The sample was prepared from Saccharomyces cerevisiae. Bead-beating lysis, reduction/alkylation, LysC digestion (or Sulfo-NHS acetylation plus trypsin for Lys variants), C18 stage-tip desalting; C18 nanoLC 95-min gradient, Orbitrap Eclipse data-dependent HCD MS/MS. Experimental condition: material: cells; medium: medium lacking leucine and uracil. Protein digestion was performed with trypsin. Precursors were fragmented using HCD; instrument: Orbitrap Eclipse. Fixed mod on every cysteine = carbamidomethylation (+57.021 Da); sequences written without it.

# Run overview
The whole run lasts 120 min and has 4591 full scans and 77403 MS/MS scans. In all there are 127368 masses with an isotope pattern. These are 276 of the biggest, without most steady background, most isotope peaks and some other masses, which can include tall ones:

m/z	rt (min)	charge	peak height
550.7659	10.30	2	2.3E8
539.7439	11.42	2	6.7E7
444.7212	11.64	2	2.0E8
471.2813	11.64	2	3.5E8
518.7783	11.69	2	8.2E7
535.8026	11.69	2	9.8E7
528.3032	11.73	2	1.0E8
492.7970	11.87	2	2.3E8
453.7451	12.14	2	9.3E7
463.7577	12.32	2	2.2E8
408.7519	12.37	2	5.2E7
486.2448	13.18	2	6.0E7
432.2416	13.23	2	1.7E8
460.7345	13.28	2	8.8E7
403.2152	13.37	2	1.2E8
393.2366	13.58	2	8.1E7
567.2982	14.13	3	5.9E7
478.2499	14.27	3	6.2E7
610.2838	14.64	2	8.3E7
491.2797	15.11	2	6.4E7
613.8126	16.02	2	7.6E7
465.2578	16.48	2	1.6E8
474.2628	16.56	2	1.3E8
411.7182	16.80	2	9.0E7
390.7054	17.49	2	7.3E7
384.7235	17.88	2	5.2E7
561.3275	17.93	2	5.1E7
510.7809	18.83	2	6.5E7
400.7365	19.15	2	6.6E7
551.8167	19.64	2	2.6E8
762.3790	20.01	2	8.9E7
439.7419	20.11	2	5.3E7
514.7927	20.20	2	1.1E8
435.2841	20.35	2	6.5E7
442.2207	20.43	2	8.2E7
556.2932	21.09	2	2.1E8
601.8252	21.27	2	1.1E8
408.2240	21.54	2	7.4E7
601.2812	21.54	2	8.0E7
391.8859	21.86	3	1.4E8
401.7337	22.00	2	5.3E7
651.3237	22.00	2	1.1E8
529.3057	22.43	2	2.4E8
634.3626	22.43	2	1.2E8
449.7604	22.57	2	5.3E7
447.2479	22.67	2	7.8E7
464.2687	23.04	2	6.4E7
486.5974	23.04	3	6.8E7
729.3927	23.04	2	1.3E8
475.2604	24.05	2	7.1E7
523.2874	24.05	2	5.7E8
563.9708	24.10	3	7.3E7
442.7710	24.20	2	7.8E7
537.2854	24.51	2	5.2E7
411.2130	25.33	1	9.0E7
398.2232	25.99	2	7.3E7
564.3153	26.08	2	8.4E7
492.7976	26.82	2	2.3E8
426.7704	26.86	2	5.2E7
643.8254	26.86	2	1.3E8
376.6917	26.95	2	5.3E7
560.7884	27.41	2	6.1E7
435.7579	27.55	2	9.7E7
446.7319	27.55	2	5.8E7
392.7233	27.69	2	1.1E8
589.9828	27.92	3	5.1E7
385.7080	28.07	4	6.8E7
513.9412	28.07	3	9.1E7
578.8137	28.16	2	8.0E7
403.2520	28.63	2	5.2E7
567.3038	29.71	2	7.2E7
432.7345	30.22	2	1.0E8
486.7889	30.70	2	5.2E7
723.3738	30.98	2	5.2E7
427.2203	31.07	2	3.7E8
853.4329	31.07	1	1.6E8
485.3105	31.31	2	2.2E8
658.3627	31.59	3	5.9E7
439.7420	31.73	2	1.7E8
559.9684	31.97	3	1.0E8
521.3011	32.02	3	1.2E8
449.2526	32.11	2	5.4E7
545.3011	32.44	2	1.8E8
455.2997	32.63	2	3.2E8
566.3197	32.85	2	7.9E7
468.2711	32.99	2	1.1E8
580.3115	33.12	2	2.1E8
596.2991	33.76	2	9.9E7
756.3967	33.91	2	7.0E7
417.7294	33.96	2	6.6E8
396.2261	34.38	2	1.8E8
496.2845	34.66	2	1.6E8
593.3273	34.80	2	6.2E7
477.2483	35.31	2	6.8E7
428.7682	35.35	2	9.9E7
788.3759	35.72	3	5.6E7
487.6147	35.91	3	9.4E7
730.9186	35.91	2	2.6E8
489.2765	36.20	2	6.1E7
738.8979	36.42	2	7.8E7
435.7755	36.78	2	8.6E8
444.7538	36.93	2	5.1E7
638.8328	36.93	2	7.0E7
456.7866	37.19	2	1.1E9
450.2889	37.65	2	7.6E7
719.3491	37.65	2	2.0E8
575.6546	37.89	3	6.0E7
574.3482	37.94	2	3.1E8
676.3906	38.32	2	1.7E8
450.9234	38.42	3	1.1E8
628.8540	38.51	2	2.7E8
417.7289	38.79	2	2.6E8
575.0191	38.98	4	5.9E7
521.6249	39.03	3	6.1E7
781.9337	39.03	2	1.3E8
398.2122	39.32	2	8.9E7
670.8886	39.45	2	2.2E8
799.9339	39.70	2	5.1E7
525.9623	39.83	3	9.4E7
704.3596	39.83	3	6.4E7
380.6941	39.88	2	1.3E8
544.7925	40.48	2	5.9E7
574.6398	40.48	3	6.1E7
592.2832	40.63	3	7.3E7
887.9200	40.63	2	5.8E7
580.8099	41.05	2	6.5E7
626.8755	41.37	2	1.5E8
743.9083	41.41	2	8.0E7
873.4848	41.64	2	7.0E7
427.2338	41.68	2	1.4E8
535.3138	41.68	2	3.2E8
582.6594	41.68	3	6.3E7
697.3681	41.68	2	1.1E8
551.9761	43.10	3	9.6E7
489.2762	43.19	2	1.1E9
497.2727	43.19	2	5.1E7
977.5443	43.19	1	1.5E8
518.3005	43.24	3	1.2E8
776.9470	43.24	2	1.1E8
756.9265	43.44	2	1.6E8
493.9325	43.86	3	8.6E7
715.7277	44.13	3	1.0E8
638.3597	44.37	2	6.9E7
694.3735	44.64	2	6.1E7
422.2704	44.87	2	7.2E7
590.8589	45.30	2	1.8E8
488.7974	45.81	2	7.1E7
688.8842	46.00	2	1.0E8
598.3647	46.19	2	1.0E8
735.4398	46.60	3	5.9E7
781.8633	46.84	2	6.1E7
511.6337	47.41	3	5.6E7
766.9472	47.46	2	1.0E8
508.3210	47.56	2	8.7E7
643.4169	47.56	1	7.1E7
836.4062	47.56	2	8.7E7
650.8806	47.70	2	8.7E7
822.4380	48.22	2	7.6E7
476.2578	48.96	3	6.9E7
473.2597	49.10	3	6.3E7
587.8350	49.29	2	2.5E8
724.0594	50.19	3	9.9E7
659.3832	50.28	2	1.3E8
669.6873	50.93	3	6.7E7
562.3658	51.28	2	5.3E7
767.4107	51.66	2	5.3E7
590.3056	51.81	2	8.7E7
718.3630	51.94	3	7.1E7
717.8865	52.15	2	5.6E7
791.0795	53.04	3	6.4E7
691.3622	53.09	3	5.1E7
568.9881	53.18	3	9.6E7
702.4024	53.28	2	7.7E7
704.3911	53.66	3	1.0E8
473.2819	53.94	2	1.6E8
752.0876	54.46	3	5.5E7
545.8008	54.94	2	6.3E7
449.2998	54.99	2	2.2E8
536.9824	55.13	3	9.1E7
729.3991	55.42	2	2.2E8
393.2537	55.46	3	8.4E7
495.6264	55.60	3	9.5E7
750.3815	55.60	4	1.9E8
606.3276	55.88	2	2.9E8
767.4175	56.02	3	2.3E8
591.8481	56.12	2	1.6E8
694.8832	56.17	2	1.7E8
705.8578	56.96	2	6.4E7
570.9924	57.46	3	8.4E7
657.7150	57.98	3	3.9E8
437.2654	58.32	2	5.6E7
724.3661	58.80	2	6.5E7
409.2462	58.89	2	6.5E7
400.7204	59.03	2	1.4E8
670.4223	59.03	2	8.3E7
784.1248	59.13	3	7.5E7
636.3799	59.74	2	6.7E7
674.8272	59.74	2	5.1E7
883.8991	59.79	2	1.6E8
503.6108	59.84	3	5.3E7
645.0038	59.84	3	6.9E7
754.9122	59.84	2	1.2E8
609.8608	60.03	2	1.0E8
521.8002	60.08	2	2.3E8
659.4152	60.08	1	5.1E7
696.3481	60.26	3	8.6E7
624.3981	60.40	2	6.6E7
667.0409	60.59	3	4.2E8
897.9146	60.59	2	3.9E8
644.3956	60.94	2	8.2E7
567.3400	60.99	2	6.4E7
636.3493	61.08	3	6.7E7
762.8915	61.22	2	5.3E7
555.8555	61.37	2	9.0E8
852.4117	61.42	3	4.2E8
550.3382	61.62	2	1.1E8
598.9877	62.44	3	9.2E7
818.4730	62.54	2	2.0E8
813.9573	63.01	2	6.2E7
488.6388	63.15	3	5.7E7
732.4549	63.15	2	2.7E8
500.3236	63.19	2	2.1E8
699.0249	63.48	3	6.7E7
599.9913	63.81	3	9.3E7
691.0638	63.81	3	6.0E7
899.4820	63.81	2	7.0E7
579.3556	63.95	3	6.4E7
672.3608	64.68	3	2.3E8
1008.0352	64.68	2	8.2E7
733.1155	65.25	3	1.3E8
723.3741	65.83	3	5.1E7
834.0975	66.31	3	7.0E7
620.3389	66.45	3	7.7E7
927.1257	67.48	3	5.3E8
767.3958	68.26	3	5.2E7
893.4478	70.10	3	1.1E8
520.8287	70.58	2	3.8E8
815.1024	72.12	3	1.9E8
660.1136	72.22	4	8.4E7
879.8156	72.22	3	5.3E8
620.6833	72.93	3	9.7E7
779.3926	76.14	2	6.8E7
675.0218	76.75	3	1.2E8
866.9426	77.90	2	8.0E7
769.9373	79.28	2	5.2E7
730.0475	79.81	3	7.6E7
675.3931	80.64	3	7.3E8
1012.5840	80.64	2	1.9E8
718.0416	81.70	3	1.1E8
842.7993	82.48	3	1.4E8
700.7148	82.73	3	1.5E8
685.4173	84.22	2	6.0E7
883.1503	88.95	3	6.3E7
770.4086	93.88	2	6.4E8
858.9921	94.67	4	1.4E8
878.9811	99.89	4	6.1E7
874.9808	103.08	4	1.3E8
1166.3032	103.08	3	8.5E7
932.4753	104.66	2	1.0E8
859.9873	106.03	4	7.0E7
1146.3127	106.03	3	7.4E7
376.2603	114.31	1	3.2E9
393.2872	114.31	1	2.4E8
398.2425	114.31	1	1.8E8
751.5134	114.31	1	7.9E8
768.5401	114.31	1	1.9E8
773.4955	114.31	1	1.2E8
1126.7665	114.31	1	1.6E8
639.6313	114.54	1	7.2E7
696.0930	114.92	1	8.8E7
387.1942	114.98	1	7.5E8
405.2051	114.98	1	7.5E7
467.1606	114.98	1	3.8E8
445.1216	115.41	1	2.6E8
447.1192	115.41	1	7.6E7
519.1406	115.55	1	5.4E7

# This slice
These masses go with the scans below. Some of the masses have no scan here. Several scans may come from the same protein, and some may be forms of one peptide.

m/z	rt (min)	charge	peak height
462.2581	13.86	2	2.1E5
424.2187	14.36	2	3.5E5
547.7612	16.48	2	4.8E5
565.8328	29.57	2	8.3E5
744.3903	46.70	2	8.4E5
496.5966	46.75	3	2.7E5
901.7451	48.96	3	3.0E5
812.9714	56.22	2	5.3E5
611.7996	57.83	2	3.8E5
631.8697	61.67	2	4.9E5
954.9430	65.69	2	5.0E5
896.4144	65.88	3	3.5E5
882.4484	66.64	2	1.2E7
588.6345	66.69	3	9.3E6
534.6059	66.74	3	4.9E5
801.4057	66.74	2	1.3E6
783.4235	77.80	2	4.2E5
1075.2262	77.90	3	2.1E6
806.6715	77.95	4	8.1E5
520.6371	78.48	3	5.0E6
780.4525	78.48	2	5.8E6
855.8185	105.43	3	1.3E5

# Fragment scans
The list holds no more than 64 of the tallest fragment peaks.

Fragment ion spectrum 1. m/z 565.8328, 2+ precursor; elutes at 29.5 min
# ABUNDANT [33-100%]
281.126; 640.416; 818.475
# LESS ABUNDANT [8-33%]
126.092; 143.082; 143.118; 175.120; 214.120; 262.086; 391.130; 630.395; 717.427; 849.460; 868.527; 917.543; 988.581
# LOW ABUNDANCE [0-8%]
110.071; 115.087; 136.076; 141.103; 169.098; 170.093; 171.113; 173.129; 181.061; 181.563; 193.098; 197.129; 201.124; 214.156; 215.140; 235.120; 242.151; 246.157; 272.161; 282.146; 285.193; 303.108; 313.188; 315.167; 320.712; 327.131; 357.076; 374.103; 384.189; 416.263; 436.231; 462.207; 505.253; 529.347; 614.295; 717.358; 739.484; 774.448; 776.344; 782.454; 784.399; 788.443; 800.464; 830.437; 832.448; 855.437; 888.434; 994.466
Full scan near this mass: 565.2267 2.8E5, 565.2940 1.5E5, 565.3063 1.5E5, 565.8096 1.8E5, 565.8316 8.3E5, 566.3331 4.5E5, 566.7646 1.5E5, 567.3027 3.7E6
Assigned peaks:
175.120 → y1
246.157 → y2
416.263 → y3
529.347 → y4
630.395 → y5
717.427 → y6
818.475 → y7
917.543 → y8
988.581 → y9
143.082 → b2
214.120 → b3
313.188 → b4
800.464 → y7-H2O
115.087 → a2
285.193 → a4
242.151 → int(AAV)
272.161 → int(AVT)
126.092 → imm K(ac)-NH3
143.118 → imm K(ac)
Top candidate: AAAVTSTLK[+42.0106]AR [confident, 99%]

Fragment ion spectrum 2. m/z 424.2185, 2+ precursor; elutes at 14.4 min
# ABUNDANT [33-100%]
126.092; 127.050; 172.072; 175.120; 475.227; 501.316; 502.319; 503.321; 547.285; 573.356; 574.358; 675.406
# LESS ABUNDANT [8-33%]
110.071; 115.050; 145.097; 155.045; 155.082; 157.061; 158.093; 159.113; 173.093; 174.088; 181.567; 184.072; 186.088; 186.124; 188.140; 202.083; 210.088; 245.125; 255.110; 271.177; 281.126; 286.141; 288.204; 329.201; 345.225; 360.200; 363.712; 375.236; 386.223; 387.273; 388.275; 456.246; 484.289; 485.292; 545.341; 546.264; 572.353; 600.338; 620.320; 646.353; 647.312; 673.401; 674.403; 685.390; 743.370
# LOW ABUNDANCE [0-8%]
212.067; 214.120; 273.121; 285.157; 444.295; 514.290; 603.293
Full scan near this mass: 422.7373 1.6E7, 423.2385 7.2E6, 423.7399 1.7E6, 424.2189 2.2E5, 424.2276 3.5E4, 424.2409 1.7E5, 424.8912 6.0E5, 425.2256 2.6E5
Assigned peaks:
175.120 → y1
375.236 → y3
547.285 → y5
646.353 → y6
202.083 → b2
158.093 → y1-NH3
245.125 → y2-NH3
184.072 → b2-H2O
174.088 → a2
Top candidate: NSVGDISR [probable, 95%]

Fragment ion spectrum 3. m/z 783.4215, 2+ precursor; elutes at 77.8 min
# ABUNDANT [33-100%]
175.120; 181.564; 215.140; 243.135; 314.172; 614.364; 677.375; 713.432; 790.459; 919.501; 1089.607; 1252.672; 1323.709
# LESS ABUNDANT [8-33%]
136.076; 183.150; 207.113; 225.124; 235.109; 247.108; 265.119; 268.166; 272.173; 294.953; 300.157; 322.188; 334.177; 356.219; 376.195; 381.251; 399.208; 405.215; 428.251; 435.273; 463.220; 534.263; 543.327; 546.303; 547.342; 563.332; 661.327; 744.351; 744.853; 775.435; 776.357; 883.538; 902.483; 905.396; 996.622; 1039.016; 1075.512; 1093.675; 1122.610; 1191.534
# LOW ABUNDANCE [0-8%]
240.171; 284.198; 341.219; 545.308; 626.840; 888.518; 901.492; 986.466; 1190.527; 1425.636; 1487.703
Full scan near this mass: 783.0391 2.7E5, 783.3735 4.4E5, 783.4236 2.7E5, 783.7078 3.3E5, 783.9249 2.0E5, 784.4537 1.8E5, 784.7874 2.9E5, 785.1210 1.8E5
Assigned peaks:
175.120 → y1
322.188 → y2
435.273 → y3
563.332 → y4
677.375 → y5
790.459 → y6
919.501 → y7
1089.607 → y8
545.308 → y8++
1252.672 → y9
626.840 → y9++
1323.709 → y10
243.135 → b2
314.172 → b3
546.303 → y4-NH3
901.492 → y7-H2O
902.483 → y7-NH3
225.124 → b2-H2O
215.140 → a2
207.113 → int(AY-CO)
235.109 → int(AY)
300.157 → int(K[+42.0106]E)
334.177 → int(YK[+42.0106])
405.215 → int(AYK[+42.0106])
463.220 → int(YK[+42.0106]E)
136.076 → imm Y
Top candidate: LEAYK[+42.0106]ELNQLFR [confident, 99%]

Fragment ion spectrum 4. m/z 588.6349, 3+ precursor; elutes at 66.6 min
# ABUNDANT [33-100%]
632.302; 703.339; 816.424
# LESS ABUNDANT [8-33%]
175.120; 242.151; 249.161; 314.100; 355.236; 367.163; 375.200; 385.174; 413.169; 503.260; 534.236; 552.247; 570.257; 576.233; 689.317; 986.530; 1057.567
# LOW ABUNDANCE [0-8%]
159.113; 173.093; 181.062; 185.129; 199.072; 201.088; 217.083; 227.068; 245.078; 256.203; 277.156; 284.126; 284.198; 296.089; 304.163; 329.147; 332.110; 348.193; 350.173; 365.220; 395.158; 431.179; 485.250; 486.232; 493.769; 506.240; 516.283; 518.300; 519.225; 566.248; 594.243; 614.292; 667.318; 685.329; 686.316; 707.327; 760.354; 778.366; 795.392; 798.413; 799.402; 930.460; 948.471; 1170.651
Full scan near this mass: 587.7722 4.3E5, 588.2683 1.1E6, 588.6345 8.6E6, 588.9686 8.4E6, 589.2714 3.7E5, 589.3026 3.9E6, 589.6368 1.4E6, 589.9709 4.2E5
Assigned peaks:
175.120 → y1
304.163 → y2
375.200 → y3
503.260 → y4
632.302 → y5
703.339 → y6
816.424 → y7
986.530 → y8
493.769 → y8++
1057.567 → y9
1170.651 → y10
245.078 → b2
332.110 → b3
431.179 → b4
594.243 → b5
707.327 → b6
778.366 → b7
948.471 → b8
795.392 → b14++
485.250 → y4-H2O
486.232 → y4-NH3
614.292 → y5-H2O
685.329 → y6-H2O
686.316 → y6-NH3
798.413 → y7-H2O
799.402 → y7-NH3
227.068 → b2-H2O
314.100 → b3-H2O
413.169 → b4-H2O
576.233 → b5-H2O
689.317 → b6-H2O
760.354 → b7-H2O
930.460 → b8-H2O
217.083 → a2
566.248 → a5
173.093 → int(AE-CO)
185.129 → int(LA)
201.088 → int(AE)
242.151 → int(AK[+42.0106])
249.161 → int(YL-CO)
256.203 → int(K[+42.0106]L-CO)
277.156 → int(YL)
284.198 → int(K[+42.0106]L)
329.147 → int(AEQ)
348.193 → int(YLA)
350.173 → int(SVY)
355.236 → int(LAK[+42.0106])
518.300 → int(YLAK[+42.0106])
Top candidate: EDSVYLAK[+42.0106]LAEQAER [confident, 99%]

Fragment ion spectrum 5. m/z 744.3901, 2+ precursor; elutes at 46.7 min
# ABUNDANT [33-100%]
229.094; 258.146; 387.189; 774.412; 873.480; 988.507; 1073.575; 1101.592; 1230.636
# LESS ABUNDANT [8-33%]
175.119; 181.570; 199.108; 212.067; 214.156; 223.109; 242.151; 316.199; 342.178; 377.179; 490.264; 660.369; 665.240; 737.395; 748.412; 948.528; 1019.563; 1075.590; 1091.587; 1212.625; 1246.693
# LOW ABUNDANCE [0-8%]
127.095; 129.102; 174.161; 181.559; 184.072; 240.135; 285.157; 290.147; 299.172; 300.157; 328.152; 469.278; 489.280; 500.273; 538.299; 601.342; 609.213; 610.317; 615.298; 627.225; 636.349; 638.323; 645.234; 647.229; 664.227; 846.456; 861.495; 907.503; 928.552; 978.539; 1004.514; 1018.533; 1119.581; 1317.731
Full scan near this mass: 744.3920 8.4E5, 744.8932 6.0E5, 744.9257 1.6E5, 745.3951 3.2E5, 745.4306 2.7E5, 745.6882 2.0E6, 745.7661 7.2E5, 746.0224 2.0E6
Assigned peaks:
175.119 → y1
290.147 → y2
377.179 → y3
490.264 → y4
660.369 → y5
774.412 → y6
873.480 → y7
988.507 → y8
1101.592 → y9
1230.636 → y10
258.146 → b2
387.189 → b3
500.273 → b4
615.298 → b5
1212.625 → y10-H2O
240.135 → b2-H2O
285.157 → int(NK[+42.0106])
300.157 → int(K[+42.0106]E)
Top candidate: SK[+42.0106]EIDVNK[+42.0106]LSDR [probable, 90%]

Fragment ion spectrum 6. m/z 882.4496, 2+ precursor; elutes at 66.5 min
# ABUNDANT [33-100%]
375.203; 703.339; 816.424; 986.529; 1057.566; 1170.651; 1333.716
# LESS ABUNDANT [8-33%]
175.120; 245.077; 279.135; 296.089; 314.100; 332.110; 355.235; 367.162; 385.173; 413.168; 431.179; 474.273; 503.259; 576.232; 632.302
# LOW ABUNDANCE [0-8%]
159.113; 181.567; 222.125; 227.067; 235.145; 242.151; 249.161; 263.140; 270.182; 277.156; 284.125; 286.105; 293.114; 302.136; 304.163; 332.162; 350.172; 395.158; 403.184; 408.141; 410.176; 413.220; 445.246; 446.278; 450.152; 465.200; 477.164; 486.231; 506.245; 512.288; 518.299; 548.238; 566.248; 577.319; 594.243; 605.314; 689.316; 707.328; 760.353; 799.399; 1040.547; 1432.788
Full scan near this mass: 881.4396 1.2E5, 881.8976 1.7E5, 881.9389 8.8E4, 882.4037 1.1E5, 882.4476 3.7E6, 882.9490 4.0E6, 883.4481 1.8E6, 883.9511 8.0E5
Same neutral mass as scan 4, at another charge and at about the same time. Recurring here: that scan's y3, y4, y5, y6, y7, y8, y9 and y10.
Assigned peaks:
175.120 → y1
304.163 → y2
375.203 → y3
503.259 → y4
632.302 → y5
703.339 → y6
816.424 → y7
986.529 → y8
1057.566 → y9
1170.651 → y10
1333.716 → y11
1432.788 → y12
245.077 → b2
332.110 → b3
431.179 → b4
594.243 → b5
707.328 → b6
486.231 → y4-NH3
799.399 → y7-NH3
1040.547 → y9-NH3
577.319 → y10-NH3++
227.067 → b2-H2O
314.100 → b3-H2O
413.168 → b4-H2O
576.232 → b5-H2O
689.316 → b6-H2O
760.353 → b7-H2O
403.184 → a4
566.248 → a5
235.145 → int(VY-CO)
242.151 → int(AK[+42.0106])
249.161 → int(YL-CO)
263.140 → int(VY)
277.156 → int(YL)
284.125 → int(DSV-H2O)
302.136 → int(DSV)
332.162 → int(SVY-H2O)
350.172 → int(SVY)
355.235 → int(LAK[+42.0106])
465.200 → int(DSVY)
518.299 → int(YLAK[+42.0106])
Top candidate: EDSVYLAK[+42.0106]LAEQAER [confident, 99%]

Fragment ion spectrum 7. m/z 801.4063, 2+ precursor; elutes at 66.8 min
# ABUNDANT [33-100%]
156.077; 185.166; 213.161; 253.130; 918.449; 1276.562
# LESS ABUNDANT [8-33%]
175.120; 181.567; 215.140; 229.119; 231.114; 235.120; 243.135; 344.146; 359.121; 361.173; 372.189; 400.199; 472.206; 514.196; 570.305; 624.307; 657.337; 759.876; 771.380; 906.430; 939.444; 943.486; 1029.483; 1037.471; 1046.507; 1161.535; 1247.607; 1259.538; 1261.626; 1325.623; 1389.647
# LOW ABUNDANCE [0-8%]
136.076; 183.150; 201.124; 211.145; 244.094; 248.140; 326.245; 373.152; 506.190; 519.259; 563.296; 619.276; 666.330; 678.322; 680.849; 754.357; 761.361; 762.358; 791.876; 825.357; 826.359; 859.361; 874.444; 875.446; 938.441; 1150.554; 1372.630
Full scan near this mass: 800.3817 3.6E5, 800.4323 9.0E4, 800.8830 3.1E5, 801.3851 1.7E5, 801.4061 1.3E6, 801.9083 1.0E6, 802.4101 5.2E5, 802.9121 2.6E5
Assigned peaks:
156.077 → y1
253.130 → y2
400.199 → y3
570.305 → y4
657.337 → y5
771.380 → y6
918.449 → y7
1046.507 → y8
1161.535 → y9
1276.562 → y10
1389.647 → y11
213.161 → b2
326.245 → b3
235.120 → y2-H2O
754.357 → y6-NH3
1029.483 → y8-NH3
1259.538 → y10-NH3
1372.630 → y11-NH3
185.166 → a2
201.124 → int(ID-CO)
229.119 → int(ID)
244.094 → int(DQ)
344.146 → int(IDD)
359.121 → int(DDQ)
372.189 → int(NSK[+42.0106])
472.206 → int(IDDQ)
506.190 → int(DDQF)
519.259 → int(FNSK[+42.0106])
Top candidate: LVIDDQFNSK[+42.0106]FPH [confident, 99%]

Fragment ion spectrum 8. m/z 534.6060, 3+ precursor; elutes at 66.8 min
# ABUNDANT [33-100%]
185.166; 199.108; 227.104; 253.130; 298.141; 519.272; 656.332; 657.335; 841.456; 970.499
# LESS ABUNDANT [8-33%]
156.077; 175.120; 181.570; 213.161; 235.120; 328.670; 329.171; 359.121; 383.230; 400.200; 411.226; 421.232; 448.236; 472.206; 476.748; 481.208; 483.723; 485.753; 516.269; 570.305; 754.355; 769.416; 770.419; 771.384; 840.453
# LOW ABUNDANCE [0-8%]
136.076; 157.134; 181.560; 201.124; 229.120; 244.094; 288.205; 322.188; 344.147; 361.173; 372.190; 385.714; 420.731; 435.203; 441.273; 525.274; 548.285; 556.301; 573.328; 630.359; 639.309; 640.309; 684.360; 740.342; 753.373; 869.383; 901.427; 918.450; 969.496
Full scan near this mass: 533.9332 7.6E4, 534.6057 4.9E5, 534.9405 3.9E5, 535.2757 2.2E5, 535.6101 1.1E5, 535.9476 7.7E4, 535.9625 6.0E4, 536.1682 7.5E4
The same neutral mass as scan 7, in a different charge state and at about the same time. Recurring here: scan 7's b2, y1, y2, y3, y4, y5, y6 and y7.
Assigned peaks:
156.077 → y1
253.130 → y2
400.200 → y3
570.305 → y4
657.335 → y5
329.171 → y5++
771.384 → y6
918.450 → y7
213.161 → b2
441.273 → b4
556.301 → b5
684.360 → b6
235.120 → y2-H2O
640.309 → y5-NH3
753.373 → y6-H2O
754.355 → y6-NH3
901.427 → y7-NH3
185.166 → a2
344.147 → int(IDD)
359.121 → int(DDQ)
372.190 → int(NSK[+42.0106])
472.206 → int(IDDQ)
Top candidate: LVIDDQFNSK[+42.0106]FPH [confident, 99%]

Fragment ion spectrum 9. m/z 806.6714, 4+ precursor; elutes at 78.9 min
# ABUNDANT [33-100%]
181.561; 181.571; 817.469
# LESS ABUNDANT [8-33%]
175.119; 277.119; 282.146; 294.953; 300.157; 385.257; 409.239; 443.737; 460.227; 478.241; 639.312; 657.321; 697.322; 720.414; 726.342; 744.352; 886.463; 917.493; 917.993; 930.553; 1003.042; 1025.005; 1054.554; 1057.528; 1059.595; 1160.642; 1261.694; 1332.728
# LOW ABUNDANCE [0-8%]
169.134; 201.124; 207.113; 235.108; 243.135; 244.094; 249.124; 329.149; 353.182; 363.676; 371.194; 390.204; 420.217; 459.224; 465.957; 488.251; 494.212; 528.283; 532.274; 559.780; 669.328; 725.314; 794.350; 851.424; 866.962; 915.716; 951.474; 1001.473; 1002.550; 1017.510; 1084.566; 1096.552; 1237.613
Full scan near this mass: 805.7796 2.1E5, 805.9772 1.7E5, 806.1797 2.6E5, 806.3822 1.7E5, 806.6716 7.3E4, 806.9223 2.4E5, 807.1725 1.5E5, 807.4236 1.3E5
Assigned peaks:
175.119 → y1
385.257 → y3
720.414 → y6
817.469 → y7
409.239 → y7++
930.553 → y8
1059.595 → y9
1160.642 → y10
1261.694 → y11
1332.728 → y12
866.962 → y16++
917.493 → y17++
1002.550 → y18++
300.157 → b2
371.194 → b3
657.321 → b6
744.352 → b7
1057.528 → b10
282.146 → b2-H2O
353.182 → b3-H2O
639.312 → b6-H2O
726.342 → b7-H2O
363.676 → b7-H2O++
420.217 → b8-H2O++
201.124 → int(SL)
207.113 → int(AY-CO)
235.108 → int(AY)
243.135 → int(LE)
917.993 → y17++ M+1
Top candidate: EK[+42.0106]ATNASLEAYK[+42.0106]TASEIATTELPPTHPIR [likely, 75%]; or other [unlikely, 25%]

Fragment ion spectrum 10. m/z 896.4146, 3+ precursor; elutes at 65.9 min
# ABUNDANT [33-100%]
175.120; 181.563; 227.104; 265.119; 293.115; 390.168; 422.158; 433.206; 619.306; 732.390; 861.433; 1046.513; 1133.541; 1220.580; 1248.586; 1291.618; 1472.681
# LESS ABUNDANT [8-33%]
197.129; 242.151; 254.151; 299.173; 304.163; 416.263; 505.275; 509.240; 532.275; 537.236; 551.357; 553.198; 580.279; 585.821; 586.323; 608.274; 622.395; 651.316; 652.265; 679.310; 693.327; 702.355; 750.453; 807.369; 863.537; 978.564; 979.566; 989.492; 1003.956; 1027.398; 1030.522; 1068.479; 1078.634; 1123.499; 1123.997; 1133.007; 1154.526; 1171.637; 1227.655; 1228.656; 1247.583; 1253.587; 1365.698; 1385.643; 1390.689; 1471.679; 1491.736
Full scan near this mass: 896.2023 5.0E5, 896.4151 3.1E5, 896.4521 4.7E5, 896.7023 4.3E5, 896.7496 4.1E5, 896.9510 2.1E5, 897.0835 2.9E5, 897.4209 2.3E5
Assigned peaks:
175.120 → y1
304.163 → y2
433.206 → y3
532.275 → y4
619.306 → y5
732.390 → y6
861.433 → y7
989.492 → y8
1046.513 → y9
1133.541 → y10
1220.580 → y11
1291.618 → y12
1390.689 → y13
1491.736 → y14
293.115 → b2
422.158 → b3
553.198 → b4
652.265 → b5
1253.587 → y22-H2O++
265.119 → a2
Top candidate: YEEMVENMK[+42.0106]TVASSGQELSVEER [confident, 99%]

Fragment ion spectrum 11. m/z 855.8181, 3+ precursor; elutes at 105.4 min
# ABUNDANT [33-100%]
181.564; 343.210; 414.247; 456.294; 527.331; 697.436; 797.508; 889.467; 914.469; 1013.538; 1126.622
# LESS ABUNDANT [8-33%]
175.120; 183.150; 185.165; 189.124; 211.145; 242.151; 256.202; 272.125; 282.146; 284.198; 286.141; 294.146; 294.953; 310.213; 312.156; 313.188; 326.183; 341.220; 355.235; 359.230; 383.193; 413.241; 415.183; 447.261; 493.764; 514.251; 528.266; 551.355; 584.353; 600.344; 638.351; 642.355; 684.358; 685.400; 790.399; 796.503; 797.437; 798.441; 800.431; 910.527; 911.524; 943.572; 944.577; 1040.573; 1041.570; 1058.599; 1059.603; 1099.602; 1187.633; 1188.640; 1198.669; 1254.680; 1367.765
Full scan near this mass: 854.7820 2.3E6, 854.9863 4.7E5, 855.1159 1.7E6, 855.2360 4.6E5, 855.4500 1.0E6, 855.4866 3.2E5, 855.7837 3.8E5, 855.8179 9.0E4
Assigned peaks:
175.120 → y1
456.294 → y4
584.353 → y5
685.400 → y6
800.431 → y7
914.469 → y8
1013.538 → y9
1126.622 → y10
1254.680 → y11
1367.765 → y12
447.261 → b3
790.399 → b6
889.467 → b7
493.764 → b8++
1099.602 → b9
1198.669 → b10
310.213 → int(VPI)
341.220 → int(VIQ)
355.235 → int(IQI)
415.183 → int(K[+42.0106]DE)
514.251 → int(K[+42.0106]DEV)
528.266 → int(LK[+42.0106]DE)
551.355 → int(PIVIQ)
Top candidate: YLK[+42.0106]DEVVPIVIQIVNDTQPAIR [probable, 90%]; or [+42.0106]-YLKDEVVPIVIQIVNDTQPAIR [unlikely, 5%]
Localization is not certain.

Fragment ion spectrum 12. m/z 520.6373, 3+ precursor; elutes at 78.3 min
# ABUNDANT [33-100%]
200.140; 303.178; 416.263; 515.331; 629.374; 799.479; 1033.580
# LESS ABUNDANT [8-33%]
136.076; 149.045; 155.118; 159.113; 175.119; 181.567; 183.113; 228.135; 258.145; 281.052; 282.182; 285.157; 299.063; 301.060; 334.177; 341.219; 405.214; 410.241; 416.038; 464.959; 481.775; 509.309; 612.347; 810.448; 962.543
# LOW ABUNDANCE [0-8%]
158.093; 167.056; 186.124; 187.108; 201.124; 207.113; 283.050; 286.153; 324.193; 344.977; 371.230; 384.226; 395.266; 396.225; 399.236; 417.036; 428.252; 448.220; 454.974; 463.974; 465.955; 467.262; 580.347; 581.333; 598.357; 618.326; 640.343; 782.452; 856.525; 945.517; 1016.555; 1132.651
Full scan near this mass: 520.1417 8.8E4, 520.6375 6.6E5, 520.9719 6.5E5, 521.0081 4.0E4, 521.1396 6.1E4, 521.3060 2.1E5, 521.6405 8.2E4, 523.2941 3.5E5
Assigned peaks:
175.119 → y1
303.178 → y3
416.263 → y4
515.331 → y5
629.374 → y6
799.479 → y7
962.543 → y8
481.775 → y8++
1033.580 → y9
1132.651 → y10
228.135 → b2
341.219 → b3
428.252 → b4
598.357 → b6
158.093 → y1-NH3
286.153 → y3-NH3
399.236 → y4-NH3
612.347 → y6-NH3
782.452 → y7-NH3
945.517 → y8-NH3
1016.555 → y9-NH3
324.193 → b3-NH3
410.241 → b4-H2O
509.309 → b5-H2O
580.347 → b6-H2O
581.333 → b6-NH3
200.140 → a2
159.113 → int(SV-CO)
183.113 → int(LS-H2O)
187.108 → int(SV)
201.124 → int(LS)
258.145 → int(SVA)
285.157 → int(K[+42.0106]N)
334.177 → int(YK[+42.0106])
371.230 → int(LSVA)
384.226 → int(K[+42.0106]NV)
405.214 → int(AYK[+42.0106])
448.220 → int(YK[+42.0106]N)
136.076 → imm Y
Top candidate: NLLSVAYK[+42.0106]NVIGAR [confident, 99%]

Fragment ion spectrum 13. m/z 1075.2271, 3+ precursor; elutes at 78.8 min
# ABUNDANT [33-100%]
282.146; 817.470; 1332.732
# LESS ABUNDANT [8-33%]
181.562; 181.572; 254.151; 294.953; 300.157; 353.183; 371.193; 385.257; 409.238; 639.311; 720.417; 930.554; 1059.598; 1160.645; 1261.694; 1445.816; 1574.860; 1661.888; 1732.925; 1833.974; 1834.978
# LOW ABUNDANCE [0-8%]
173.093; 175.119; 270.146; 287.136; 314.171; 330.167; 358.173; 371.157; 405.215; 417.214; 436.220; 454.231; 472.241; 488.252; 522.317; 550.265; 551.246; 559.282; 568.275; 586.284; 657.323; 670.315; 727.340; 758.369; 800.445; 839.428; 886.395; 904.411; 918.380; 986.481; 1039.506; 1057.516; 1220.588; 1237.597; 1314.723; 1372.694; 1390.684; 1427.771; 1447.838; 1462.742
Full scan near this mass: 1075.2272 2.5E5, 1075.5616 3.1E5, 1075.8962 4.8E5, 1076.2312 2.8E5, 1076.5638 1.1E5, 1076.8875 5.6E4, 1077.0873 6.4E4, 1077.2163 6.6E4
Assigned peaks:
175.119 → y1
385.257 → y3
522.317 → y4
720.417 → y6
817.470 → y7
409.238 → y7++
930.554 → y8
1059.598 → y9
1160.645 → y10
1261.694 → y11
1332.732 → y12
1445.816 → y13
1574.860 → y14
1661.888 → y15
1732.925 → y16
1833.974 → y17
300.157 → b2
371.193 → b3
472.241 → b4
586.284 → b5
657.323 → b6
986.481 → b9
1057.516 → b10
1220.588 → b11
1390.684 → b12
800.445 → y7-NH3
1314.723 → y12-H2O
282.146 → b2-H2O
353.183 → b3-H2O
454.231 → b4-H2O
568.275 → b5-H2O
639.311 → b6-H2O
839.428 → b8-H2O
1039.506 → b10-H2O
173.093 → int(AT)
287.136 → int(ATN)
314.171 → int(LEA)
330.167 → int(SLE)
358.173 → int(ATNA)
405.215 → int(AYK[+42.0106])
1834.978 → y17 M+1
Top candidate: EK[+42.0106]ATNASLEAYK[+42.0106]TASEIATTELPPTHPIR [probable, 85%]; or other [unlikely, 15%]

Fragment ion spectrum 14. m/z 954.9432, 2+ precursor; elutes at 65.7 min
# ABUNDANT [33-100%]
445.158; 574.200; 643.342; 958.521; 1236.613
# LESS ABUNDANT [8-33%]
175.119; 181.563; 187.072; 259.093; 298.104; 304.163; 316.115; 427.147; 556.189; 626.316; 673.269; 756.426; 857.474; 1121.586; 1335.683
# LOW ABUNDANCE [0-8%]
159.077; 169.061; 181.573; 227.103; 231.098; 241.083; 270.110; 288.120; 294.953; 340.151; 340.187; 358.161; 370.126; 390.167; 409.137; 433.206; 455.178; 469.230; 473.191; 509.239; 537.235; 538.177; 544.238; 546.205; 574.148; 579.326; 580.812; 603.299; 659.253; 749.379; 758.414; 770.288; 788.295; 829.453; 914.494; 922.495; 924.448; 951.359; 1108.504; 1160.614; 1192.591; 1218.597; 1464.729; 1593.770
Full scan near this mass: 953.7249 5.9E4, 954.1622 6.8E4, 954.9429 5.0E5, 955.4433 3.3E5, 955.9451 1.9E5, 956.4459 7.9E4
Assigned peaks:
175.119 → y1
304.163 → y2
433.206 → y3
643.342 → y5
756.426 → y6
857.474 → y7
958.521 → y8
1121.586 → y9
1236.613 → y10
1335.683 → y11
1464.729 → y12
1593.770 → y13
187.072 → b2
316.115 → b3
445.158 → b4
574.200 → b5
673.269 → b6
788.295 → b7
951.359 → b8
626.316 → y5-NH3
1218.597 → y10-H2O
169.061 → b2-H2O
298.104 → b3-H2O
427.147 → b4-H2O
556.189 → b5-H2O
770.288 → b7-H2O
159.077 → a2
288.120 → a3
546.205 → a5
231.098 → int(EE-CO)
241.083 → int(EE-H2O)
259.093 → int(EE)
340.151 → int(EEV-H2O)
340.187 → int(PLE)
358.161 → int(EEV)
469.230 → int(PLEE)
473.191 → int(EEVD)
Top candidate: [+42.0106]-SGEEEVDYTTLPLEER [confident, 99%]

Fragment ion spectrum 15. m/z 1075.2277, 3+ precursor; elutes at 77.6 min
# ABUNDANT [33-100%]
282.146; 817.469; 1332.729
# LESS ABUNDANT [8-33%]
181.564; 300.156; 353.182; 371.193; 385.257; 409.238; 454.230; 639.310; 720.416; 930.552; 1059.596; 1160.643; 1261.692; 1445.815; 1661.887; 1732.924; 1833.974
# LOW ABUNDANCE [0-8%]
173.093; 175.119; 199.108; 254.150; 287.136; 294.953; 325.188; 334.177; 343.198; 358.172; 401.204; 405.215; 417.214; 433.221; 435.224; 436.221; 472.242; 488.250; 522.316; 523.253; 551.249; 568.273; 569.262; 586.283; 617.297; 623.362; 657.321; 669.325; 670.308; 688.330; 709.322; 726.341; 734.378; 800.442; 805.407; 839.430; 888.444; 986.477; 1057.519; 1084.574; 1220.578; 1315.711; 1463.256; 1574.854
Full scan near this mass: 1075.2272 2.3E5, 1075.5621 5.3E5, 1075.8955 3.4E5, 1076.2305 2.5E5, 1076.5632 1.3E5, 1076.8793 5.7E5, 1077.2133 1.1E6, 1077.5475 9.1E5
The same precursor as scan 13. The peaks in common include that scan's y10, y11, y12, y13, y14, y15, y16 and y17.
Assigned peaks:
175.119 → y1
385.257 → y3
522.316 → y4
623.362 → y5
720.416 → y6
817.469 → y7
409.238 → y7++
930.552 → y8
1059.596 → y9
1160.643 → y10
1261.692 → y11
1332.729 → y12
1445.815 → y13
1574.854 → y14
1661.887 → y15
1732.924 → y16
1833.974 → y17
300.156 → b2
371.193 → b3
472.242 → b4
586.283 → b5
657.321 → b6
986.477 → b9
1057.519 → b10
1220.578 → b11
800.442 → y7-NH3
1315.711 → y12-NH3
282.146 → b2-H2O
353.182 → b3-H2O
454.230 → b4-H2O
568.273 → b5-H2O
569.262 → b5-NH3
639.310 → b6-H2O
726.341 → b7-H2O
839.430 → b8-H2O
343.198 → a3
173.093 → int(AT)
199.108 → int(PT)
287.136 → int(ATN)
334.177 → int(YK[+42.0106])
358.172 → int(ATNA)
401.204 → int(ASLE)
405.215 → int(AYK[+42.0106])
417.214 → int(YK[+42.0106]T-H2O)
433.221 → int(PPTH)
435.224 → int(YK[+42.0106]T)
Top candidate: EK[+42.0106]ATNASLEAYK[+42.0106]TASEIATTELPPTHPIR [probable, 90%]

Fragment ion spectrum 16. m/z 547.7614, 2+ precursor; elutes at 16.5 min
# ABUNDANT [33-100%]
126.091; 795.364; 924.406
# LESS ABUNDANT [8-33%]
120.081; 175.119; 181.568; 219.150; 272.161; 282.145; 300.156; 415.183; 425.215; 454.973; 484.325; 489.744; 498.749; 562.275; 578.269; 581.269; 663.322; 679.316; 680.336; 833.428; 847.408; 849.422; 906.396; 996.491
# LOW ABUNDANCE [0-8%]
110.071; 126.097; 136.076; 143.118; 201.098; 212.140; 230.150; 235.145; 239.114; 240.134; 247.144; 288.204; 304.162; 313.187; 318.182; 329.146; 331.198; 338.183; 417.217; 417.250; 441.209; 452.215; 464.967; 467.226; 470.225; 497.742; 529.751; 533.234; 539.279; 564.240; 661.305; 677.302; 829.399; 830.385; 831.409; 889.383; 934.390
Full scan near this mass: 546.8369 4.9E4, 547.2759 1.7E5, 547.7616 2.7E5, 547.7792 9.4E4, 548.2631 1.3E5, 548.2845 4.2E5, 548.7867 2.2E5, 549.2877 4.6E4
Assigned peaks:
175.119 → y1
304.162 → y2
467.226 → y3
581.269 → y4
680.336 → y5
795.364 → y6
924.406 → y7
300.156 → b2
415.183 → b3
564.240 → y4-NH3
906.396 → y7-H2O
282.145 → b2-H2O
143.118 → a1
272.161 → a2
329.146 → int(DVN)
126.091 → imm K(ac)-NH3
136.076 → imm Y
Top candidate: K[+42.0106]EDVNYER [confident, 99%]

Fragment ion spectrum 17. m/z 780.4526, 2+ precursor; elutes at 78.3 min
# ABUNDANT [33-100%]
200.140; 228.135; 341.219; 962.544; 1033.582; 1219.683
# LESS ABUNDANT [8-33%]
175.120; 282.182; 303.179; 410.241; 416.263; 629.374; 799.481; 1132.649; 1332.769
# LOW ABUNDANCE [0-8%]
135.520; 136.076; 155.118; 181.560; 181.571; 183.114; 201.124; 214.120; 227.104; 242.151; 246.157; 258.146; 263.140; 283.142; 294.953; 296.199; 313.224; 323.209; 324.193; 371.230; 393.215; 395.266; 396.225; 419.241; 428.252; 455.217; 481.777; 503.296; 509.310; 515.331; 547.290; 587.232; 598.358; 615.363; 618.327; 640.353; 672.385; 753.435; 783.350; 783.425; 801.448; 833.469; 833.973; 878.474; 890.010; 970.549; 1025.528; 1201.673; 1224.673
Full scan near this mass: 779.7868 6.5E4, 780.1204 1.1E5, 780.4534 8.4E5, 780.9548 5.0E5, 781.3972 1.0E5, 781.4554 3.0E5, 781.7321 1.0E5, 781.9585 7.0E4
Same neutral mass as scan 12, in a different charge state and at about the same time. The peaks in common include scan 12's y4, y5, y6, y7, y8, y8++, y9 and y10.
Assigned peaks:
175.120 → y1
246.157 → y2
303.179 → y3
416.263 → y4
515.331 → y5
629.374 → y6
799.481 → y7
962.544 → y8
481.777 → y8++
1033.582 → y9
1132.649 → y10
1219.683 → y11
1332.769 → y12
228.135 → b2
341.219 → b3
428.252 → b4
598.358 → b6
1201.673 → y11-H2O
323.209 → b3-H2O
324.193 → b3-NH3
410.241 → b4-H2O
509.310 → b5-H2O
200.140 → a2
313.224 → a3
183.114 → int(LS-H2O)
201.124 → int(LS)
214.120 → int(NV)
242.151 → int(IGA)
258.146 → int(SVA)
371.230 → int(LSVA)
547.290 → int(YK[+42.0106]NV)
136.076 → imm Y
Top candidate: NLLSVAYK[+42.0106]NVIGAR [confident, 99%]

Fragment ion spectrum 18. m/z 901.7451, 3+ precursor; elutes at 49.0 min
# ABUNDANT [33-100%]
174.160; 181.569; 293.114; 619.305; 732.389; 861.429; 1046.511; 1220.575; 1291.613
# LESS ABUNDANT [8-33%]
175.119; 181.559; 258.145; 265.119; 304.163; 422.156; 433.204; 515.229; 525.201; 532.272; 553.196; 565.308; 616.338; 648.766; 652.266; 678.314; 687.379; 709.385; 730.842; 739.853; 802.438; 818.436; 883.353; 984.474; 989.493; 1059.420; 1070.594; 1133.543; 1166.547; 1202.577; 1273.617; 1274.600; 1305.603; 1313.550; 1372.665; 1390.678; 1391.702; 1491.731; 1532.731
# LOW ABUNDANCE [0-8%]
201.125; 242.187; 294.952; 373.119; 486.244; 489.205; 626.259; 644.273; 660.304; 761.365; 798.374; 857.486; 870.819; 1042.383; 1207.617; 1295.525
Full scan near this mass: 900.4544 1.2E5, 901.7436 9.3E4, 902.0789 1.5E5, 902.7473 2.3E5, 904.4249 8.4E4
Relative to scan 10, the neutral mass is about 15.99 Da heavier. The peaks in common include scan 10's y7, y8, y9, y10, y11, y12, y13 and y14.
Assigned peaks:
175.119 → y1
304.163 → y2
433.204 → y3
532.272 → y4
619.305 → y5
732.389 → y6
861.429 → y7
989.493 → y8
1046.511 → y9
1133.543 → y10
1220.575 → y11
1291.613 → y12
1390.678 → y13
1491.731 → y14
761.365 → y20+++
293.114 → b2
422.156 → b3
553.196 → b4
652.266 → b5
1042.383 → b8
1313.550 → b10
486.244 → y8-H2O++
1372.665 → y13-H2O
1295.525 → b10-H2O
648.766 → b10-NH3++
265.119 → a2
525.201 → a4
201.125 → int(TV)
258.145 → int(VAS)
489.205 → int(EEMV)
Top candidate: YEEMVENM[+15.9949]K[+42.0106]TVASSGQELSVEER [confident, 99%]

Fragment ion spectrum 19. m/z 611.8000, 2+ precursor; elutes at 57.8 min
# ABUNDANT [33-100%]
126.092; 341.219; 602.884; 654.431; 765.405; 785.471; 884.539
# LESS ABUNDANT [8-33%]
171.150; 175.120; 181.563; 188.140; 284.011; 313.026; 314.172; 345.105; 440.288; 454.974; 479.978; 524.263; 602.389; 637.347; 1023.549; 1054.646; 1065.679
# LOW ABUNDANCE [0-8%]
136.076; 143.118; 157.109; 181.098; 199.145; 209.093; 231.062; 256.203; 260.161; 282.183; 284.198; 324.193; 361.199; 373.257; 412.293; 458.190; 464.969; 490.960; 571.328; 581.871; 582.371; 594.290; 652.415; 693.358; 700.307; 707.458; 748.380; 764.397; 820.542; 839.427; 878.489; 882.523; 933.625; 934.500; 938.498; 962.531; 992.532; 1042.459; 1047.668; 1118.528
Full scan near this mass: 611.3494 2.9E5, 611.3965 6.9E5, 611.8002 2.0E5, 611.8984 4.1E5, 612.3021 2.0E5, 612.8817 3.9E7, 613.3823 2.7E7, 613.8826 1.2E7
Assigned peaks:
175.120 → y1
361.199 → y2
524.263 → y3
637.347 → y4
765.405 → y5
878.489 → y6
992.532 → y7
231.062 → b2
345.105 → b3
458.190 → b4
157.109 → y1-H2O
748.380 → y5-NH3
136.076 → imm Y
Top candidate: DDNIQIYWR [confident, 99%]

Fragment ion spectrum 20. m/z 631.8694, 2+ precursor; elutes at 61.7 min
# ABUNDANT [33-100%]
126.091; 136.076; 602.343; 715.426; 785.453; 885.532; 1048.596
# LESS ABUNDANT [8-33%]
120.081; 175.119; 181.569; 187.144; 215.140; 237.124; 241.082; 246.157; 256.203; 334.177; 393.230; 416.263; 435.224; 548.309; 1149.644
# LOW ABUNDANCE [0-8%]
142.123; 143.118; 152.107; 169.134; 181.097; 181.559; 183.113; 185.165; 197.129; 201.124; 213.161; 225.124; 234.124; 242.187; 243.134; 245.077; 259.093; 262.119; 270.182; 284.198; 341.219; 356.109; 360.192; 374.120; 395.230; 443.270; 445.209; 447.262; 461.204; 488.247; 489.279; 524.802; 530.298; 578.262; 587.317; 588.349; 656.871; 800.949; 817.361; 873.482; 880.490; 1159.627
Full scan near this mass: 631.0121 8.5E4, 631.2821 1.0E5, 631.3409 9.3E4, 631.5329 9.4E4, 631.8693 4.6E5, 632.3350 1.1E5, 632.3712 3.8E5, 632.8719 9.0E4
Assigned peaks:
175.119 → y1
246.157 → y2
416.263 → y3
602.343 → y4
715.426 → y5
885.532 → y6
443.270 → y6++
1048.596 → y7
524.802 → y7++
1149.644 → y8
215.140 → b2
548.309 → b4
197.129 → b2-H2O
360.192 → b3-H2O
530.298 → b4-H2O
187.144 → a2
256.203 → int(K[+42.0106]L-CO)
284.198 → int(K[+42.0106]L)
334.177 → int(YK[+42.0106])
435.224 → int(TYK[+42.0106])
447.262 → int(YK[+42.0106]L)
126.091 → imm K(ac)-NH3
136.076 → imm Y
143.118 → imm K(ac)
Top candidate: LTYK[+42.0106]LWK[+42.0106]AR [probable, 90%]

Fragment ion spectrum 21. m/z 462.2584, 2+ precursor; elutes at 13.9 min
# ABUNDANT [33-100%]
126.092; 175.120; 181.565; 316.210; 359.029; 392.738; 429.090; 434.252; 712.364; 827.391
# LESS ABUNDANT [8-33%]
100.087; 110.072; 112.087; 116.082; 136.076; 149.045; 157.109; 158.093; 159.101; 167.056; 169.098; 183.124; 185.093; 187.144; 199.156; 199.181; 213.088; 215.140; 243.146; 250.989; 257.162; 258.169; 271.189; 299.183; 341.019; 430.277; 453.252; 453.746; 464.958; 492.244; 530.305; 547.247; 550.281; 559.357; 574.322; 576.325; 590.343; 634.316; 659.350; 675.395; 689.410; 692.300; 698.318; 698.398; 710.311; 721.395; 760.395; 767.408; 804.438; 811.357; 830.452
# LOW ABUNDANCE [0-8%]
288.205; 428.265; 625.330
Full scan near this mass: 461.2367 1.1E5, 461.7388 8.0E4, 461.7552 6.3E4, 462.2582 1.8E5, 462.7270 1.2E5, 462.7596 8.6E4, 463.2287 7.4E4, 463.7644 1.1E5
Assigned peaks:
175.120 → y1
767.408 → y7
157.109 → y1-H2O
158.093 → y1-NH3
257.162 → y2-NH3
453.252 → prec-H2O++
453.746 → prec-NH3++
112.087 → imm R-NH3
Top candidate: RAFSSTVR [probable, 90%]

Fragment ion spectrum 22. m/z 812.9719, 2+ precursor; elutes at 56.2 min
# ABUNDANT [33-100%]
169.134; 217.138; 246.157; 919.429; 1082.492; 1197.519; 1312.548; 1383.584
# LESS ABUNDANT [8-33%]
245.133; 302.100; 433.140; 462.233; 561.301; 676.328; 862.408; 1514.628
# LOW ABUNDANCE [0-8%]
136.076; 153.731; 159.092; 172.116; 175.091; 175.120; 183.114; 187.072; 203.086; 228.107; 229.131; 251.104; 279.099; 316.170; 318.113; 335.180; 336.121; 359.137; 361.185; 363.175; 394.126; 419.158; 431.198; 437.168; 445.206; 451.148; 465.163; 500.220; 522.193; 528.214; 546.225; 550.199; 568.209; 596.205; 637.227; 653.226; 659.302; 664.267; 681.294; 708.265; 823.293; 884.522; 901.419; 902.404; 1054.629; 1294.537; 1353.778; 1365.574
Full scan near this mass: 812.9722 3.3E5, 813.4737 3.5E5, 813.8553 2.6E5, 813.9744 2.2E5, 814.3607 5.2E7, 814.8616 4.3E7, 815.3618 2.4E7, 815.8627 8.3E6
Assigned peaks: no assignments
Top candidate: unassigned

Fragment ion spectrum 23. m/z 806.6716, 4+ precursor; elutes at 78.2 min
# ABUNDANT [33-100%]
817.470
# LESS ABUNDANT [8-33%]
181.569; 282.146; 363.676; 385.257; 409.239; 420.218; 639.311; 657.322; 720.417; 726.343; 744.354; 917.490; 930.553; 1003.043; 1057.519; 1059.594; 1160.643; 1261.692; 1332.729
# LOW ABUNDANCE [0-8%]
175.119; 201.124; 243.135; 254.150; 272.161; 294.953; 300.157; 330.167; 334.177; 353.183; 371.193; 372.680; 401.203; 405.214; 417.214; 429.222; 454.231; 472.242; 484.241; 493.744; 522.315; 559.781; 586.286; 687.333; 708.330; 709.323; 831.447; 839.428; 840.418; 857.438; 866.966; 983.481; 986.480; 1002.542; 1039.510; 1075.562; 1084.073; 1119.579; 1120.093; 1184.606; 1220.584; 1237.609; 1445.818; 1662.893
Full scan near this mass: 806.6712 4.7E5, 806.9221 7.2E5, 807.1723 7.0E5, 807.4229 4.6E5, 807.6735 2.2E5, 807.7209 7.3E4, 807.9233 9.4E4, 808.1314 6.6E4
Assigned peaks:
175.119 → y1
385.257 → y3
522.315 → y4
720.417 → y6
817.470 → y7
409.239 → y7++
930.553 → y8
1059.594 → y9
1160.643 → y10
1261.692 → y11
1332.729 → y12
1445.818 → y13
831.447 → y15++
866.966 → y16++
917.490 → y17++
1002.542 → y18++
1084.073 → y19++
300.157 → b2
371.193 → b3
472.242 → b4
586.286 → b5
657.322 → b6
744.354 → b7
372.680 → b7++
857.438 → b8
429.222 → b8++
986.480 → b9
493.744 → b9++
1057.519 → b10
1220.584 → b11
1075.562 → y19-NH3++
282.146 → b2-H2O
353.183 → b3-H2O
454.231 → b4-H2O
639.311 → b6-H2O
726.343 → b7-H2O
363.676 → b7-H2O++
839.428 → b8-H2O
840.418 → b8-NH3
420.218 → b8-H2O++
1039.510 → b10-H2O
687.333 → b12-NH3++
272.161 → a2
201.124 → int(SL)
243.135 → int(LE)
330.167 → int(SLE)
334.177 → int(YK[+42.0106])
401.203 → int(ASLE)
405.214 → int(AYK[+42.0106])
1003.043 → y18++ M+1
Top candidate: [+42.0106]-EKATNASLEAYK[+42.0106]TASEIATTELPPTHPIR [unlikely, 30%]; or EK[+42.0106]ATNASLEAYK[+42.0106]TASEIATTELPPTHPIR [unlikely, 20%]; or other [possible, 50%]
Localization is not certain.

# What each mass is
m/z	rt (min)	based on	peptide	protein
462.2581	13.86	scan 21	RAFSSTVR	LPD1
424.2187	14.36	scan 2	NSVGDISR	STU2
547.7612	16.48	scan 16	K[+42.0106]EDVNYER	STU2
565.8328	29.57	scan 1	AAAVTSTLK[+42.0106]AR	STU2
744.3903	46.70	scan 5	SK[+42.0106]EIDVNK[+42.0106]LSDR	STU2
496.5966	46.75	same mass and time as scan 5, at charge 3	SK[+42.0106]EIDVNK[+42.0106]LSDR	STU2
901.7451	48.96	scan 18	YEEMVENM[+15.9949]K[+42.0106]TVASSGQELSVEER	BMH1
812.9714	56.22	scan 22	unknown	-
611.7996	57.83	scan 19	DDNIQIYWR	STU2
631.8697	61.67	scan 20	LTYK[+42.0106]LWK[+42.0106]AR	STU2
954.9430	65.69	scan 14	[+42.0106]-SGEEEVDYTTLPLEER	STU2
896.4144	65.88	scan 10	YEEMVENMK[+42.0106]TVASSGQELSVEER	BMH1
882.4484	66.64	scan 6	EDSVYLAK[+42.0106]LAEQAER	BMH1 (or a close relative)
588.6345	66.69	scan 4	EDSVYLAK[+42.0106]LAEQAER	BMH1 (or a close relative)
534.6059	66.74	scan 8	LVIDDQFNSK[+42.0106]FPH	LPD1
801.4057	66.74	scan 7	LVIDDQFNSK[+42.0106]FPH	LPD1
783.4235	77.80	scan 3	LEAYK[+42.0106]ELNQLFR	STU2
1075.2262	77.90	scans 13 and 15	EK[+42.0106]ATNASLEAYK[+42.0106]TASEIATTELPPTHPIR	BMH1
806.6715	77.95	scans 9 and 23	EK[+42.0106]ATNASLEAYK[+42.0106]TASEIATTELPPTHPIR (uncertain)	BMH1, if the peptide is right
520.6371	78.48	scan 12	NLLSVAYK[+42.0106]NVIGAR	BMH1 (or a close relative)
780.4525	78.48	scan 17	NLLSVAYK[+42.0106]NVIGAR	BMH1 (or a close relative)
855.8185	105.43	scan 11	YLK[+42.0106]DEVVPIVIQIVNDTQPAIR (site uncertain)	STU2

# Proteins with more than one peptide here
- Scans 1, 2, 3, 5, 11, 14, 16, 19 and 20: 9 peptides of Protein STU2 (STU2, P46675). These scans cover residues 2-55, 498-519, 726-737, 803-810 and 862-872 of its 888 residues.
- Scans 4, 6, 10, 12, 13, 15, 17 and 18: 4 peptides of Protein BMH1 (BMH1, P29311). These scans cover residues 6-57 and 144-172 of its 267 residues. 2 of the peptides could also come from a close relative. Scans 9 and 23 may belong here too.
- Scans 7, 8 and 21: 2 peptides of Dihydrolipoyl dehydrogenase, mitochondrial (LPD1, P09624). These scans cover residues 12-19 and 328-340 of its 499 residues.